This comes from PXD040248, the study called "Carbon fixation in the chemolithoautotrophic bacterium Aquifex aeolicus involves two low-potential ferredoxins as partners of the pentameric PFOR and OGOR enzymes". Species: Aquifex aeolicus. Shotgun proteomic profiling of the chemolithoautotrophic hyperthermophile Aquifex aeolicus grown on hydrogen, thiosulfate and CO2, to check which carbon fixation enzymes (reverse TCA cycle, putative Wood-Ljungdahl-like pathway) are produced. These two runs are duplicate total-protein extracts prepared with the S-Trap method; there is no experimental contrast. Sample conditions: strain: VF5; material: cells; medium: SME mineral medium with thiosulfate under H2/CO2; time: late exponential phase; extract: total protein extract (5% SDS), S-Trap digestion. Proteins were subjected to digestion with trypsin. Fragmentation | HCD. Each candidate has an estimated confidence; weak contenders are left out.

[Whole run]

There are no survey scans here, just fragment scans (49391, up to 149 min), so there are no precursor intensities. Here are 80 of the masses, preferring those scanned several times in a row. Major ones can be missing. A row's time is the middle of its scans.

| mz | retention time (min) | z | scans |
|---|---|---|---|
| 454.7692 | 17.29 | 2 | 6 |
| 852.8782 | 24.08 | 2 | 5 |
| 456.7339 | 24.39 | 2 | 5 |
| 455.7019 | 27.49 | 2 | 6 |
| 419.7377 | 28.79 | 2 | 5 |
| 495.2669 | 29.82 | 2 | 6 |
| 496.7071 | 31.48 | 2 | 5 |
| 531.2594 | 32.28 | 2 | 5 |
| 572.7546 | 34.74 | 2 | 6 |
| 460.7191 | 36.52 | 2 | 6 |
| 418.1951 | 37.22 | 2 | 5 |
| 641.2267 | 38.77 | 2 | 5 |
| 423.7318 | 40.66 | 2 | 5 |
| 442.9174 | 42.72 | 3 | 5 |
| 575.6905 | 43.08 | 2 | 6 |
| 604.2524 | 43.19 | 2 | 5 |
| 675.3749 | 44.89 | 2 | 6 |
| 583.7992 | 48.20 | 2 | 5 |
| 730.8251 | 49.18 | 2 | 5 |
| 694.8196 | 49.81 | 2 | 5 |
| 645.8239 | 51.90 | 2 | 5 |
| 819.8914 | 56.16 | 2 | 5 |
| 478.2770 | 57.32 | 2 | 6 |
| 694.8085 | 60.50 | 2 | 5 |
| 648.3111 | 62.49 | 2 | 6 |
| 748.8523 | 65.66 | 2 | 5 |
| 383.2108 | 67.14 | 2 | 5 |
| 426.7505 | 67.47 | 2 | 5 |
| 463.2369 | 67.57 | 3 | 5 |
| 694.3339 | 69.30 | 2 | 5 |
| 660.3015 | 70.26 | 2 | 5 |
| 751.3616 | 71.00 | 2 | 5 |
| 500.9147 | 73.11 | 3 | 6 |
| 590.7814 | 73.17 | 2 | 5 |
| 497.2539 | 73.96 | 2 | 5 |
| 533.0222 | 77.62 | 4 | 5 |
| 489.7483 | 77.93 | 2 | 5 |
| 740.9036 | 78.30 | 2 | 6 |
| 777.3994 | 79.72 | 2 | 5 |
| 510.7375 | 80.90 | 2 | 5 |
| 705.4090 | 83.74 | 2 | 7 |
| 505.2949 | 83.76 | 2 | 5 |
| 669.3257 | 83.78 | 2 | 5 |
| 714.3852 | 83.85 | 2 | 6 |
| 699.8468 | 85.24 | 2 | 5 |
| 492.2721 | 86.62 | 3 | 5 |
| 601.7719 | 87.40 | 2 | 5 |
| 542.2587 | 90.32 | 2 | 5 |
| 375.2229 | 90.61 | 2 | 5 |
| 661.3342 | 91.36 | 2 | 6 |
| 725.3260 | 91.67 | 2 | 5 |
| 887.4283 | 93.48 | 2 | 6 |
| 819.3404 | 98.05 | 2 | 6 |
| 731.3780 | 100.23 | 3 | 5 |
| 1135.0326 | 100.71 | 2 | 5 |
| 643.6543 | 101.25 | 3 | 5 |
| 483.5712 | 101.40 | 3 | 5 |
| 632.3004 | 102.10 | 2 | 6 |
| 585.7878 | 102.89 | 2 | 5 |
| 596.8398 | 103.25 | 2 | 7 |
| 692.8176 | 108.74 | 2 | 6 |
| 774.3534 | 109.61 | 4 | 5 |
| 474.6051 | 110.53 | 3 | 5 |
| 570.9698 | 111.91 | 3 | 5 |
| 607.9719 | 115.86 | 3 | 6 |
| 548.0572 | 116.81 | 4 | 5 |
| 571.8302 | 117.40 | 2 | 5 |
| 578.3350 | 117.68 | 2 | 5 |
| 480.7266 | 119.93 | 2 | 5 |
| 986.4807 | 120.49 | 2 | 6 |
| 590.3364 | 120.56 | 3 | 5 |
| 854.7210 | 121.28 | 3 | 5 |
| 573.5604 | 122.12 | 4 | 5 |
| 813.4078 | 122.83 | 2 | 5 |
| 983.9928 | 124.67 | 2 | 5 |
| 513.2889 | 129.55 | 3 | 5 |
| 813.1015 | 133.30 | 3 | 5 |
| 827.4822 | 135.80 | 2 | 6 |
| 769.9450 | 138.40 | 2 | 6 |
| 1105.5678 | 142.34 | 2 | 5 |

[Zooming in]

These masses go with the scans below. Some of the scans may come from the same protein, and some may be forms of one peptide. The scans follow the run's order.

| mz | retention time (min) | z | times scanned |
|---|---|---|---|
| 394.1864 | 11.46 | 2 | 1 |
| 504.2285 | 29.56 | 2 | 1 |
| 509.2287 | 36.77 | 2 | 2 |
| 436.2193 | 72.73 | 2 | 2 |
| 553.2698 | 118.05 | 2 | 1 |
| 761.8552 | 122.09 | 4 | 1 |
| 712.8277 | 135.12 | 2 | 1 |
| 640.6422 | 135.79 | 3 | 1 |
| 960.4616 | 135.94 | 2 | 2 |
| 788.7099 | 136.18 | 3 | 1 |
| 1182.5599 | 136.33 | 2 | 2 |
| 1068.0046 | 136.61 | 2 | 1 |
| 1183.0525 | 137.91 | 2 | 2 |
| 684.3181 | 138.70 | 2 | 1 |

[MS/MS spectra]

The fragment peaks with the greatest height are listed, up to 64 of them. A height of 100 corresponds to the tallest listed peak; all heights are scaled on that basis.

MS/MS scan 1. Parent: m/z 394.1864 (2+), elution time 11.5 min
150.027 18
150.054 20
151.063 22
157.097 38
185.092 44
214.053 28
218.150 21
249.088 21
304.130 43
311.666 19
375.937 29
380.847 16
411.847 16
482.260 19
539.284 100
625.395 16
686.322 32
Fragment matches: 185.092 [b2-CH4SO+] | 218.150 [y2+] | 249.088 [b2+] | 482.260 [y4+] | 539.284 [y5+] | 686.322 [y6+]
What it could be:
1. TM[Oxidation]GTYAK - firm
Source protein: Outer membrane protein c (oprC, O66812)

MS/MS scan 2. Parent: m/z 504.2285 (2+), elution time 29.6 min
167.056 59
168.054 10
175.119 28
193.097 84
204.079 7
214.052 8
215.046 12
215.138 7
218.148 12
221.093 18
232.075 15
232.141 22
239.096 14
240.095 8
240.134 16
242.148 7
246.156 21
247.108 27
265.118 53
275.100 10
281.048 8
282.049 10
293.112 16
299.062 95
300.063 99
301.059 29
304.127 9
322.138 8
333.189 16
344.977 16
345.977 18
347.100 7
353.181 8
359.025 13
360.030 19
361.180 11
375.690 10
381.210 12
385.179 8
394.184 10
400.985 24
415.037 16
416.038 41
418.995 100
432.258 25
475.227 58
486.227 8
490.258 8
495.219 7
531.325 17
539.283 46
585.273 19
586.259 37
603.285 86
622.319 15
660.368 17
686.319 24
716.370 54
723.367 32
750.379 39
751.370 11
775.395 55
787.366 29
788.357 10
Compared with scan 1, the neutral mass is about 220.08 Da heavier. Recurring here: scan 1's y2+, y5+ and y6+.
Fragment matches: 193.097 [a2+] | 218.148 [y2+] | 221.093 [b2+] | 304.127 [b3-H2O+] | 322.138 [b3+] | 381.210 [y3+] | 385.179 [y7-H2O++] | 394.184 [y7++] | 495.219 [precursor-H2O++] | 539.283 [y5+] | 622.319 [y6-CH4SO+] | 686.319 [y6+] | 723.367 [y7-CH4SO+] | 787.366 [y7+]
What it could be:
1. GYTM[Oxidation]GTYAK - firm
Source protein: Outer membrane protein c (oprC, O66812)
Probable second peptide in the scan: AC[Carbamidomethyl]DEVVGTR [z=2] - 175.119 [y1+] | 232.075 [b2+] | 333.189 [y3+] | 347.100 [b3+] | 432.258 [y4+] | 531.325 [y5+] | 660.368 [y6+] | 775.395 [y7+]

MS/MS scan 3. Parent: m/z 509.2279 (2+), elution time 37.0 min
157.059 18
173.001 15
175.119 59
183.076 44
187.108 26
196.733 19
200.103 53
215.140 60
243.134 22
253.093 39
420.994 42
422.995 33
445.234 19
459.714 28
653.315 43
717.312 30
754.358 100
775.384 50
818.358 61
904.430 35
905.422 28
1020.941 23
Fragment matches: 175.119 [y1+] | 183.076 [b2-NH3+] | 200.103 [b2+] | 717.312 [y5+] | 754.358 [y6-CH4SO+] | 818.358 [y6+]
What it could be:
1. AQTTM[Oxidation]YMR - fair
2. AQTTMYM[Oxidation]R - speculative
Source protein: Outer membrane protein c (oprC, O66812)

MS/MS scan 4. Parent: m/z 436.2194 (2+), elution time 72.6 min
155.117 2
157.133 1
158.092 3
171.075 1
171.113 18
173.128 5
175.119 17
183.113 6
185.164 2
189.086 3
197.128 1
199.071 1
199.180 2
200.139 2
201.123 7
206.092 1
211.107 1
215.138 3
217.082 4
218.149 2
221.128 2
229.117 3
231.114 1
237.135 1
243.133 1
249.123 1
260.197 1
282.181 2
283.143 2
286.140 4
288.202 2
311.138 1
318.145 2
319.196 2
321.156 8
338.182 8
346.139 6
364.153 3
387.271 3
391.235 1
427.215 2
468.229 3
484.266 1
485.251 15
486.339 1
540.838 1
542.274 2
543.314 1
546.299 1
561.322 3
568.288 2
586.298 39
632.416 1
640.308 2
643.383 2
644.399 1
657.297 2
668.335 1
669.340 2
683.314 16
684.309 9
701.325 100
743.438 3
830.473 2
Fragment matches: 158.092 [y1-NH3+] | 171.113 [b2+] | 175.119 [y1+] | 189.086 [internal-DT-CO] | 199.071 [internal-DT-H2O] | 201.123 [internal-ID-CO] | 217.082 [internal-DT] | 221.128 [internal-TF-CO] | 229.117 [internal-ID] | 231.114 [internal-TF-H2O] | 249.123 [internal-TF] | 283.143 [internal-FY-CO] | 286.140 [b3+] | 311.138 [internal-FY] | 321.156 [y2-NH3+] | 338.182 [y2+] | 346.139 [internal-DTF-H2O] | 364.153 [internal-DTF] | 427.215 [precursor-H2O++] | 468.229 [y3-NH3+] | 485.251 [y3+] | 568.288 [y4-H2O+] | 586.298 [y4+] | 683.314 [y5-H2O+] | 701.325 [y5+]
What it could be:
1. GIDTFYR - firm
Source protein: Outer membrane protein c (oprC, O66812)

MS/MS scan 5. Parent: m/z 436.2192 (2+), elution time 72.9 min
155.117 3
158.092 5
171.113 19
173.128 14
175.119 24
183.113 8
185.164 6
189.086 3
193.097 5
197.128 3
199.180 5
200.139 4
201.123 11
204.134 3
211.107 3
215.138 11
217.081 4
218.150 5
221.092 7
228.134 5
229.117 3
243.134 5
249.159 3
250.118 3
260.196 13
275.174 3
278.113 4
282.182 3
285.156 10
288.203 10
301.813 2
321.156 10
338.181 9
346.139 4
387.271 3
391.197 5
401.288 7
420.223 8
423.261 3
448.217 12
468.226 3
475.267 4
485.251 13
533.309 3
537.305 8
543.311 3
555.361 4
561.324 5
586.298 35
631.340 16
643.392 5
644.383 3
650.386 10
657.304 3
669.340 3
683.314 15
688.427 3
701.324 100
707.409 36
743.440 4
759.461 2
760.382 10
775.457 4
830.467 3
The same precursor as scan 4 and at about the same time. The peaks in common include scan 4's b2+, y1+, y2+, y3+, y4+ and y5+.
Fragment matches: 158.092 [y1-NH3+] | 171.113 [b2+] | 175.119 [y1+] | 189.086 [internal-DT-CO] | 201.123 [internal-ID-CO] | 217.081 [internal-DT] | 229.117 [internal-ID] | 321.156 [y2-NH3+] | 338.181 [y2+] | 468.226 [y3-NH3+] | 485.251 [y3+] | 586.298 [y4+] | 683.314 [y5-H2O+] | 701.324 [y5+]
What it could be:
1. GIDTFYR - firm
Source protein: Outer membrane protein c (oprC, O66812)

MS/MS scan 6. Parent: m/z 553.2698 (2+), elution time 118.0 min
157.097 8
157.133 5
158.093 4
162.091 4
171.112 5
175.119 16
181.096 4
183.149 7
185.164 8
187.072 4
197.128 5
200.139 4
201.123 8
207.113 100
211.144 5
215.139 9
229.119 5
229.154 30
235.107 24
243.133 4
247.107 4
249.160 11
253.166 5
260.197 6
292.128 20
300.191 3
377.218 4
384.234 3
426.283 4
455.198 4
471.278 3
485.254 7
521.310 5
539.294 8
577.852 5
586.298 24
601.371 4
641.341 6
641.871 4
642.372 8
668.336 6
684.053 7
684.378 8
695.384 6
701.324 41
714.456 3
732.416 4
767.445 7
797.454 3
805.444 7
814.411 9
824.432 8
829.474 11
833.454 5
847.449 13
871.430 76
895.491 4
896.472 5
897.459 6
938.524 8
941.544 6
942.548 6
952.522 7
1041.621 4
Relative to scan 4, this peptide measures about 234.10 Da heavier. Recurring here: scan 4's y1+, y3+, y4+ and y5+.
Fragment matches: 158.093 [y1-NH3+] | 171.112 [internal-GI] | 175.119 [y1+] | 201.123 [internal-ID-CO] | 207.113 [a2+] | 229.119 [internal-ID] | 235.107 [b2+] | 292.128 [b3+] | 485.254 [y3+] | 586.298 [y4+] | 701.324 [y5+] | 814.411 [y6+] | 871.430 [y7+]
What it could be:
1. SFGIDTFYR - firm
Source protein: Outer membrane protein c (oprC, O66812)

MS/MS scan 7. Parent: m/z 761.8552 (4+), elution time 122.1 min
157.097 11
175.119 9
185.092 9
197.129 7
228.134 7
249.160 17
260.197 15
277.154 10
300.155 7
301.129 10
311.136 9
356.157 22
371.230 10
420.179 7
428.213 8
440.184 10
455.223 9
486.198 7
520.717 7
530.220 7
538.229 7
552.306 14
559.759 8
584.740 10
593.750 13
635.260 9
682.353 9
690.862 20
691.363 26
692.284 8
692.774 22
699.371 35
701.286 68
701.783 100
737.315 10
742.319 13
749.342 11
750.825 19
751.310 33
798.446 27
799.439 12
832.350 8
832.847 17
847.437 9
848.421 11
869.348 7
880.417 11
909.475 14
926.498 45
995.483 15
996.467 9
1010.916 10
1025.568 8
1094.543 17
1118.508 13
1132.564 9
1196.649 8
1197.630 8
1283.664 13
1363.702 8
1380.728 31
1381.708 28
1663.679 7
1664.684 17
Fragment matches: 157.097 [internal-PS-CO] | 185.092 [internal-PS] | 228.134 [internal-VQ] | 260.197 [y2+] | 301.129 [b2+] | 356.157 [internal-PSGN] | 371.230 [y3-H2O+] | 420.179 [b3-H2O+] | 440.184 [internal-FYE] | 455.223 [internal-PSGNV] | 486.198 [b8++] | 552.306 [y4+] | 584.740 [b10-H2O++] | 593.750 [b10++] | 635.260 [b11-H2O++] | 682.353 [y5-NH3+] | 690.862 [y12++] | 691.363 [y12++ 13C] | 692.774 [b12-H2O++] | 699.371 [y5+] | 701.783 [b12++] | 751.310 [b13++] | 798.446 [y6+] | 832.847 [b14++] | 909.475 [y7-NH3+] | 926.498 [y7+] | 1025.568 [y8+] | 1283.664 [y11+] | 1363.702 [y12-NH3+] | 1380.728 [y12+] | 1664.684 [b14+]
What it could be:
1. HYHN[Deamidated]TTDTSQTDVYPSGNVQVFYELK - fair
2. HYHNTTDTSQ[Deamidated]TDVYPSGNVQVFYELK - speculative
Source protein: Outer membrane protein c (oprC, O66812)

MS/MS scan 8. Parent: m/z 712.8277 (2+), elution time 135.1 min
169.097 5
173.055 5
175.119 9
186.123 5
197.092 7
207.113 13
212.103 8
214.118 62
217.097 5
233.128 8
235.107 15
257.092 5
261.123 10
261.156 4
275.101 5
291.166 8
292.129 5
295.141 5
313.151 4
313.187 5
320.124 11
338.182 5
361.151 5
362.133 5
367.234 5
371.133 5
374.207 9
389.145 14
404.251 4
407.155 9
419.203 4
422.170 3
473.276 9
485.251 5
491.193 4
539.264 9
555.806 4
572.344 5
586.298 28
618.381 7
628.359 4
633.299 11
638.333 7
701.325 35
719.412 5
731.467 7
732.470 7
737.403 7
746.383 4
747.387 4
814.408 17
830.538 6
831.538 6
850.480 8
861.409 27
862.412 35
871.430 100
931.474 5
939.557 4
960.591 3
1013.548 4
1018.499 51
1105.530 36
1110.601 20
Compared with scan 6, this peptide measures about 319.12 Da heavier. The peaks in common include scan 6's y1+, y3+, y4+, y5+, y6+ and y7+.
Fragment matches: 173.055 [b2+] | 175.119 [y1+] | 207.113 [internal-FS-CO] | 217.097 [internal-FS-H2O] | 235.107 [internal-FS] | 292.129 [a3+] | 320.124 [b3+] | 338.182 [y2+] | 389.145 [b4-H2O+] | 407.155 [b4+] | 485.251 [y3+] | 586.298 [y4+] | 701.325 [y5+] | 814.408 [y6+] | 871.430 [y7+] | 1018.499 [y8+] | 1105.530 [y9+]
What it could be:
1. GDFSFGIDTFYR - firm
Source protein: Outer membrane protein c (oprC, O66812)

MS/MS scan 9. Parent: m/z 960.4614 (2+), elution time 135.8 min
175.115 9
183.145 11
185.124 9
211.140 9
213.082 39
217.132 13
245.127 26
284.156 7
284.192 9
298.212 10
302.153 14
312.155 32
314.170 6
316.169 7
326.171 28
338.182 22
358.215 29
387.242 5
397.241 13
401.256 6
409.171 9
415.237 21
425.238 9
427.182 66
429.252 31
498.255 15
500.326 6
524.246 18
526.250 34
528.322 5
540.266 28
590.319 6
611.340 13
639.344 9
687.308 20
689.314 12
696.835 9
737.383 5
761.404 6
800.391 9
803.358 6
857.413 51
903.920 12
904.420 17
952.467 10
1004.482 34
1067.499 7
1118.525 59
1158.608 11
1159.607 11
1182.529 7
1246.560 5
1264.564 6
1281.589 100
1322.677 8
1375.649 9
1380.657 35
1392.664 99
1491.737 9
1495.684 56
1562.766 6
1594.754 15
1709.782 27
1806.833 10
Fragment matches: 312.155 [internal-PDV] | 314.170 [internal-VDV] | 326.171 [b3+] | 338.182 [y2+] | 397.241 [a4+] | 425.238 [b4+] | 427.182 [internal-PDVD] | 524.246 [y4+] | 526.250 [internal-PDVDV] | 540.266 [b5+] | 687.308 [y5+] | 689.314 [internal-PDVDVY] | 800.391 [y6+] | 857.413 [y7+] | 903.920 [y15++] | 904.420 [y15++ 13C] | 1004.482 [y8+] | 1118.525 [y9+] | 1264.564 [y10-NH3+] | 1281.589 [y10+] | 1380.657 [y11+] | 1495.684 [y12+] | 1594.754 [y13+] | 1709.782 [y14+] | 1806.833 [y15+]
What it could be:
1. IPDVDVYNFGLYGEYR - firm
Source protein: Outer membrane protein c (oprC, O66812)

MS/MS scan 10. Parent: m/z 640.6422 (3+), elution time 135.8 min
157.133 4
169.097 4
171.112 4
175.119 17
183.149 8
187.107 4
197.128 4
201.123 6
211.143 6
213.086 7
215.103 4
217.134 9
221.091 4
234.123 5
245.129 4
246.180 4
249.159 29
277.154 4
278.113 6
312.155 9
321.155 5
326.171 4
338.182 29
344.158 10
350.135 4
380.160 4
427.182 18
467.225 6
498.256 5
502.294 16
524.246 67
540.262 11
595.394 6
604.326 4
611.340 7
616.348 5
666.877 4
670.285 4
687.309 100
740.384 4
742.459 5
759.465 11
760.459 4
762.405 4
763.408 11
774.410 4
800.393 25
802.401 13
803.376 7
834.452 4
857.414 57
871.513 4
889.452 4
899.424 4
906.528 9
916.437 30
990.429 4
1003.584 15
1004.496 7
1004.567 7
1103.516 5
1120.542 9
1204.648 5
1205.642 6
The same neutral mass as scan 9, in a different charge state and at about the same time. The peaks in common include scan 9's b3+, b5+, y2+, y4+, y5+, y6+ and y7+.
Fragment matches: 171.112 [internal-GL] | 175.119 [y1+] | 183.149 [a2+] | 187.107 [internal-DV-CO] | 211.143 [b2+] | 213.086 [internal-PD] | 215.103 [internal-DV] | 221.091 [internal-YG] | 249.159 [internal-LY-CO] | 277.154 [internal-LY] | 278.113 [internal-YN] | 312.155 [internal-PDV] | 321.155 [y2-NH3+] | 326.171 [b3+] | 338.182 [y2+] | 344.158 [y5++] | 350.135 [internal-YGE] | 427.182 [internal-PDVD] | 467.225 [y3+] | 524.246 [y4+] | 540.262 [b5+] | 670.285 [y5-NH3+] | 687.309 [y5+] | 800.393 [y6+] | 802.401 [b7+] | 857.414 [y7+] | 916.437 [b8+]
What it could be:
1. IPDVDVYNFGLYGEYR - firm
Source protein: Outer membrane protein c (oprC, O66812)

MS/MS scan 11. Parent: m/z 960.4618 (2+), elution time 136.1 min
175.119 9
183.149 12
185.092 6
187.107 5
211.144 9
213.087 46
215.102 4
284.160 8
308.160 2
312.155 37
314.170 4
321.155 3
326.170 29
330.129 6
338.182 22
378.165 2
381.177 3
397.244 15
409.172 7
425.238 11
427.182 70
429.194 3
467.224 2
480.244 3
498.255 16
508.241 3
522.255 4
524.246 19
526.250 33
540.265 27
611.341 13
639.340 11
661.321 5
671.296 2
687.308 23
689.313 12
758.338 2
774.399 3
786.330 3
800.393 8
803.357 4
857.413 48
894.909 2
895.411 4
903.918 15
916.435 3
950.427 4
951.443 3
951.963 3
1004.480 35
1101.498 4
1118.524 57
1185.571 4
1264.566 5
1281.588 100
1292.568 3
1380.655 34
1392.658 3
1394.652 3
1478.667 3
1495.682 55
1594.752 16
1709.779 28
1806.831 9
The same precursor as scan 9 and at about the same time. Shared peaks include scan 9's y9+, y10+, y11+, y12+, y13+, y14+, y15+ and y15++.
Fragment matches: 175.119 [y1+] | 183.149 [a2+] | 185.092 [internal-PD-CO] | 187.107 [internal-DV-CO] | 211.144 [b2+] | 213.087 [internal-PD] | 215.102 [internal-DV] | 308.160 [b3-H2O+] | 312.155 [internal-PDV] | 314.170 [internal-VDV] | 321.155 [y2-NH3+] | 326.170 [b3+] | 330.129 [internal-DVD] | 338.182 [y2+] | 378.165 [internal-DVY] | 397.244 [a4+] | 425.238 [b4+] | 427.182 [internal-PDVD] | 429.194 [internal-DVDV] | 467.224 [y3+] | 522.255 [b5-H2O+] | 524.246 [y4+] | 526.250 [internal-PDVDV] | 540.265 [b5+] | 611.341 [a6+] | 639.340 [b6+] | 687.308 [y5+] | 689.313 [internal-PDVDVY] | 800.393 [y6+] | 857.413 [y7+] | 894.909 [y15-H2O++] | 895.411 [y15-NH3++] | 903.918 [y15++] | 916.435 [b8+] | 1004.480 [y8+] | 1101.498 [y9-NH3+] | 1118.524 [y9+] | 1264.566 [y10-NH3+] | 1281.588 [y10+] | 1380.655 [y11+] | 1478.667 [y12-NH3+] | 1495.682 [y12+] | 1594.752 [y13+] | 1709.779 [y14+] | 1806.831 [y15+]
What it could be:
1. IPDVDVYNFGLYGEYR - firm
Source protein: Outer membrane protein c (oprC, O66812)

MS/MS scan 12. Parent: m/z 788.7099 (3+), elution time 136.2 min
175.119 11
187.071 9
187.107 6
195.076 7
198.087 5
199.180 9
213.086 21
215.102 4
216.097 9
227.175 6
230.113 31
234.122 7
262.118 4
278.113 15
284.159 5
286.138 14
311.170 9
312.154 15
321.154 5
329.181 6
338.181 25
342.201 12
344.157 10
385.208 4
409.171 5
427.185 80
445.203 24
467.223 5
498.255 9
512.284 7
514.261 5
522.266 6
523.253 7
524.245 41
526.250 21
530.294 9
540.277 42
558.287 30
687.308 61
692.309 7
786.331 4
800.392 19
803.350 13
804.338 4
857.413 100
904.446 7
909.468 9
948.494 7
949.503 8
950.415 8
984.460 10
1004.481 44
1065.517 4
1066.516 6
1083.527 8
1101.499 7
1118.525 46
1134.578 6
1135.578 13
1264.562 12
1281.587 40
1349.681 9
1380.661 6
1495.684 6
Against scan 11, this peptide measures about 444.20 Da heavier. The peaks in common include that scan's y5+, y6+, y7+, y8+, y9+, y10+, y11+ and y12+. Shifted by that mass: that scan's b5+ to 984.460 (b9+ here), b6+ to 1083.527 (b10+ here).
Fragment matches: 175.119 [y1+] | 187.071 [internal-GE] | 187.107 [internal-DV-CO] | 198.087 [internal-NT-H2O] | 213.086 [b2-NH3+] | 215.102 [internal-DV] | 216.097 [internal-NT] | 230.113 [b2+] | 234.122 [internal-NF-CO] | 262.118 [internal-NF] | 278.113 [internal-YN] | 311.170 [internal-NTI-H2O] | 312.154 [internal-PDV] | 321.154 [y2-NH3+] | 329.181 [internal-NTI] | 338.181 [y2+] | 344.157 [b3+] | 427.185 [internal-PDVD] | 445.203 [b4+] | 467.223 [y3+] | 524.245 [y4+] | 526.250 [internal-PDVDV] | 530.294 [a5+] | 540.277 [b5-H2O+] | 558.287 [b5+] | 687.308 [y5+] | 800.392 [y6+] | 857.413 [y7+] | 984.460 [b9+] | 1004.481 [y8+] | 1065.517 [b10-H2O+] | 1083.527 [b10+] | 1101.499 [y9-NH3+] | 1118.525 [y9+] | 1264.562 [y10-NH3+] | 1281.587 [y10+] | 1380.661 [y11+] | 1495.684 [y12+]
What it could be:
1. TQNTIPDVDVYNFGLYGEYR - firm
Source protein: Outer membrane protein c (oprC, O66812)

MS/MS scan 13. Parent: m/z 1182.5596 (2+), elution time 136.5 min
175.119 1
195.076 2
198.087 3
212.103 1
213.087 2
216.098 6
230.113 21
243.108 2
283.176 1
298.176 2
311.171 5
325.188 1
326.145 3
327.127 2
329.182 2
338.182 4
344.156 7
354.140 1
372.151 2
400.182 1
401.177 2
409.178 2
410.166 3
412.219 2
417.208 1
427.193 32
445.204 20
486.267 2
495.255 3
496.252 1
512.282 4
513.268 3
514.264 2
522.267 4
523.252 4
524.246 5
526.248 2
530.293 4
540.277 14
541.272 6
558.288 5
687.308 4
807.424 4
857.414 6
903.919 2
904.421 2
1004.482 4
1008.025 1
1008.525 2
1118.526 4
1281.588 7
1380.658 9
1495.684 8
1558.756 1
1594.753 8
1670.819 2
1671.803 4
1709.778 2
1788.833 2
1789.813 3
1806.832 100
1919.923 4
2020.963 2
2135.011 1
The same neutral mass as scan 12, in a different charge state and at about the same time. Shared peaks include scan 12's y4+, y5+, y7+, y8+, y9+, y10+, y11+ and y12+.
Fragment matches: 175.119 [y1+] | 198.087 [internal-NT-H2O] | 212.103 [b2-H2O+] | 213.087 [b2-NH3+] | 216.098 [internal-NT] | 230.113 [b2+] | 243.108 [internal-QN] | 311.171 [internal-NTI-H2O] | 326.145 [b3-H2O+] | 327.127 [b3-NH3+] | 329.182 [internal-NTI] | 338.182 [y2+] | 344.156 [b3+] | 417.208 [a4+] | 427.193 [b4-H2O+] | 445.204 [b4+] | 524.246 [y4+] | 526.248 [internal-PDVDV] | 530.293 [a5+] | 540.277 [b5-H2O+] | 558.288 [b5+] | 687.308 [y5+] | 857.414 [y7+] | 903.919 [y15++] | 904.421 [y15++ 13C] | 1004.482 [y8+] | 1118.526 [y9+] | 1281.588 [y10+] | 1380.658 [y11+] | 1495.684 [y12+] | 1594.753 [y13+] | 1709.778 [y14+] | 1788.833 [y15-H2O+] | 1789.813 [y15-NH3+] | 1806.832 [y15+] | 1919.923 [y16+] | 2020.963 [y17+] | 2135.011 [y18+]
What it could be:
1. TQNTIPDVDVYNFGLYGEYR - firm
Source protein: Outer membrane protein c (oprC, O66812)

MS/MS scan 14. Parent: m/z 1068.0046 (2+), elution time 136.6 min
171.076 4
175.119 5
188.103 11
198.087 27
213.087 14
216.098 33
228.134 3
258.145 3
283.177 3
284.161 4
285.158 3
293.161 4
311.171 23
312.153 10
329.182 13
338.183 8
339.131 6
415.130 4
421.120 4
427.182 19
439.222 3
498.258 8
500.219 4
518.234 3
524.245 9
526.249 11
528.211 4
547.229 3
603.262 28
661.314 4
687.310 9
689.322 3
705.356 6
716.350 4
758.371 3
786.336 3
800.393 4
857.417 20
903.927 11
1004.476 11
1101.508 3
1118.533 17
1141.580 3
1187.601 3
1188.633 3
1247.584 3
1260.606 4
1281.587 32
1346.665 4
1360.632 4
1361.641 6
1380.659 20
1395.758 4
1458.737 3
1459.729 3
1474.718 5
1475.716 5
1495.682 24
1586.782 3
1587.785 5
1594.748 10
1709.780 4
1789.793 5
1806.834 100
Against scan 11, this peptide measures about 215.09 Da heavier. Recurring here: that scan's y9+, y10+, y11+, y12+, y13+, y14+, y15+ and y15++.
Fragment matches: 175.119 [y1+] | 188.103 [a2+] | 198.087 [b2-H2O+] | 213.087 [internal-PD] | 216.098 [b2+] | 311.171 [b3-H2O+] | 312.153 [b3-NH3+] | 329.182 [b3+] | 338.183 [y2+] | 427.182 [internal-PDVD] | 524.245 [y4+] | 526.249 [internal-PDVDV] | 687.310 [y5+] | 800.393 [y6+] | 857.417 [y7+] | 903.927 [y15++] | 1004.476 [y8+] | 1101.508 [y9-NH3+] | 1118.533 [y9+] | 1260.606 [b11-H2O+] | 1281.587 [y10+] | 1380.659 [y11+] | 1495.682 [y12+] | 1594.748 [y13+] | 1709.780 [y14+] | 1789.793 [y15-NH3+] | 1806.834 [y15+]
What it could be:
1. NTIPDVDVYNFGLYGEYR - firm
Source protein: Outer membrane protein c (oprC, O66812)

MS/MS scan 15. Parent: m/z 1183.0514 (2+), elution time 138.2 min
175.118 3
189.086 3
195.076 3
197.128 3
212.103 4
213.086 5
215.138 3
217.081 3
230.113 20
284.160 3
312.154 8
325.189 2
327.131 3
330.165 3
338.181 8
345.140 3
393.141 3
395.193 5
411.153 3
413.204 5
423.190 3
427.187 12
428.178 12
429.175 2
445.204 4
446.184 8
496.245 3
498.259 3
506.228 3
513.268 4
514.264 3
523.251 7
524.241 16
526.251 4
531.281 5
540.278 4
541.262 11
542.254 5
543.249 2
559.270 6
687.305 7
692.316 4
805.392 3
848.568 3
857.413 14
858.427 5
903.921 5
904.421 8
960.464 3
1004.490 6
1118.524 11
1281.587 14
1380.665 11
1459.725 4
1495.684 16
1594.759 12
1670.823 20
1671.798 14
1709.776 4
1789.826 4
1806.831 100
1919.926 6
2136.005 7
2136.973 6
Compared with scan 12, this peptide measures about 0.98 Da heavier. The peaks in common include that scan's y4+, y5+, y7+, y8+, y9+, y10+, y11+ and y12+. Moved by the same mass: scan 12's b3+ to 345.140, b4+ to 446.184, b5+ to 559.270.
Fragment matches: 175.118 [y1+] | 189.086 [internal-N[Deamidated]T-CO] | 197.128 [internal-TI-H2O] | 212.103 [b2-H2O+] | 213.086 [b2-NH3+] | 215.138 [internal-TI] | 217.081 [internal-N[Deamidated]T] | 230.113 [b2+] | 312.154 [internal-PDV] | 327.131 [b3-H2O+] | 330.165 [internal-N[Deamidated]TI] | 338.181 [y2+] | 345.140 [b3+] | 428.178 [b4-H2O+] | 446.184 [b4+] | 524.241 [y4+] | 526.251 [internal-PDVDV] | 541.262 [b5-H2O+] | 559.270 [b5+] | 687.305 [y5+] | 857.413 [y7+] | 903.921 [y15++] | 904.421 [y15++ 13C] | 960.464 [y16++] | 1004.490 [y8+] | 1118.524 [y9+] | 1281.587 [y10+] | 1380.665 [y11+] | 1495.684 [y12+] | 1594.759 [y13+] | 1709.776 [y14+] | 1806.831 [y15+] | 1919.926 [y16+] | 2136.005 [y18+]
What it could be:
1. TQN[Deamidated]TIPDVDVYNFGLYGEYR - firm
Source protein: Outer membrane protein c (oprC, O66812)

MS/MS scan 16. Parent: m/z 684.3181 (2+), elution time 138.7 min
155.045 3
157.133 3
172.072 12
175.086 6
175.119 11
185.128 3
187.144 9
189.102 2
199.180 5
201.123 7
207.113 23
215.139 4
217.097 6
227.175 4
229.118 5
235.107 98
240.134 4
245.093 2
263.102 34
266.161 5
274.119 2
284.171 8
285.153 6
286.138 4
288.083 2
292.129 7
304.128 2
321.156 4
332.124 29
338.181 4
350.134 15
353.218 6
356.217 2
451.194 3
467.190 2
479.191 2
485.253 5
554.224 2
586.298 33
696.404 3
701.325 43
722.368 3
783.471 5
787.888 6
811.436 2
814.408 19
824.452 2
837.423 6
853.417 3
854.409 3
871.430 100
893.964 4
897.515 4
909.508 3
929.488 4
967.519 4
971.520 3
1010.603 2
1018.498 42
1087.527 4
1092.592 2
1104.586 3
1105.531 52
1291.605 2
Compared with scan 8, this peptide measures about 57.02 Da lighter. The peaks in common include that scan's y2+, y3+, y4+, y5+, y6+, y7+, y8+ and y9+. Moved by the same mass: scan 8's b3+ to 263.102 (b2+ here), b4+ to 350.134 (b3+ here).
Fragment matches: 175.119 [y1+] | 201.123 [internal-ID-CO] | 229.118 [internal-ID] | 235.107 [a2+] | 245.093 [b2-H2O+] | 263.102 [b2+] | 274.119 [internal-SFG-H2O] | 286.138 [internal-GID] | 292.129 [internal-SFG] | 321.156 [y2-NH3+] | 332.124 [b3-H2O+] | 338.181 [y2+] | 350.134 [b3+] | 479.191 [b4-H2O+] | 485.253 [y3+] | 554.224 [b5+] | 586.298 [y4+] | 701.325 [y5+] | 814.408 [y6+] | 853.417 [y7-H2O+] | 854.409 [y7-NH3+] | 871.430 [y7+] | 1018.498 [y8+] | 1087.527 [y9-H2O+] | 1105.531 [y9+]
What it could be:
1. DFSFGIDTFYR - firm
Source protein: Outer membrane protein c (oprC, O66812)

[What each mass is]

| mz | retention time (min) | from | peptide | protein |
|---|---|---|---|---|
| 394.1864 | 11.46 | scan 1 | TM[Oxidation]GTYAK | oprC |
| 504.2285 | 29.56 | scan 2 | GYTM[Oxidation]GTYAK | oprC |
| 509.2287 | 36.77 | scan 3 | AQTTM[Oxidation]YMR (site uncertain) | oprC |
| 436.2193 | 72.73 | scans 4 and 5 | GIDTFYR | oprC |
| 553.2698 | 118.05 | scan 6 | SFGIDTFYR | oprC |
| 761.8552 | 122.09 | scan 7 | HYHN[Deamidated]TTDTSQTDVYPSGNVQVFYELK (site uncertain) | oprC |
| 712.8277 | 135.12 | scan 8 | GDFSFGIDTFYR | oprC |
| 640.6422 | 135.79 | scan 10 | IPDVDVYNFGLYGEYR | oprC |
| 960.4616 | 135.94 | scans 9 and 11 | IPDVDVYNFGLYGEYR | oprC |
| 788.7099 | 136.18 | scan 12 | TQNTIPDVDVYNFGLYGEYR | oprC |
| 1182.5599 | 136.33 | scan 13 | TQNTIPDVDVYNFGLYGEYR | oprC |
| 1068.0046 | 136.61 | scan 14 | NTIPDVDVYNFGLYGEYR | oprC |
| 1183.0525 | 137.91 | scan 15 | TQN[Deamidated]TIPDVDVYNFGLYGEYR | oprC |
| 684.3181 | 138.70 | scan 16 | DFSFGIDTFYR | oprC |

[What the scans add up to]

- Scans 1, 2, 3, 4, 5, 6, 7, 8, 9, 10, 11, 12, 13, 14, 15 and 16: 11 peptides of Outer membrane protein c (oprC, O66812). These scans cover residues 296-304, 317-328, 332-339, 346-365 and 399-424 of its 680 residues.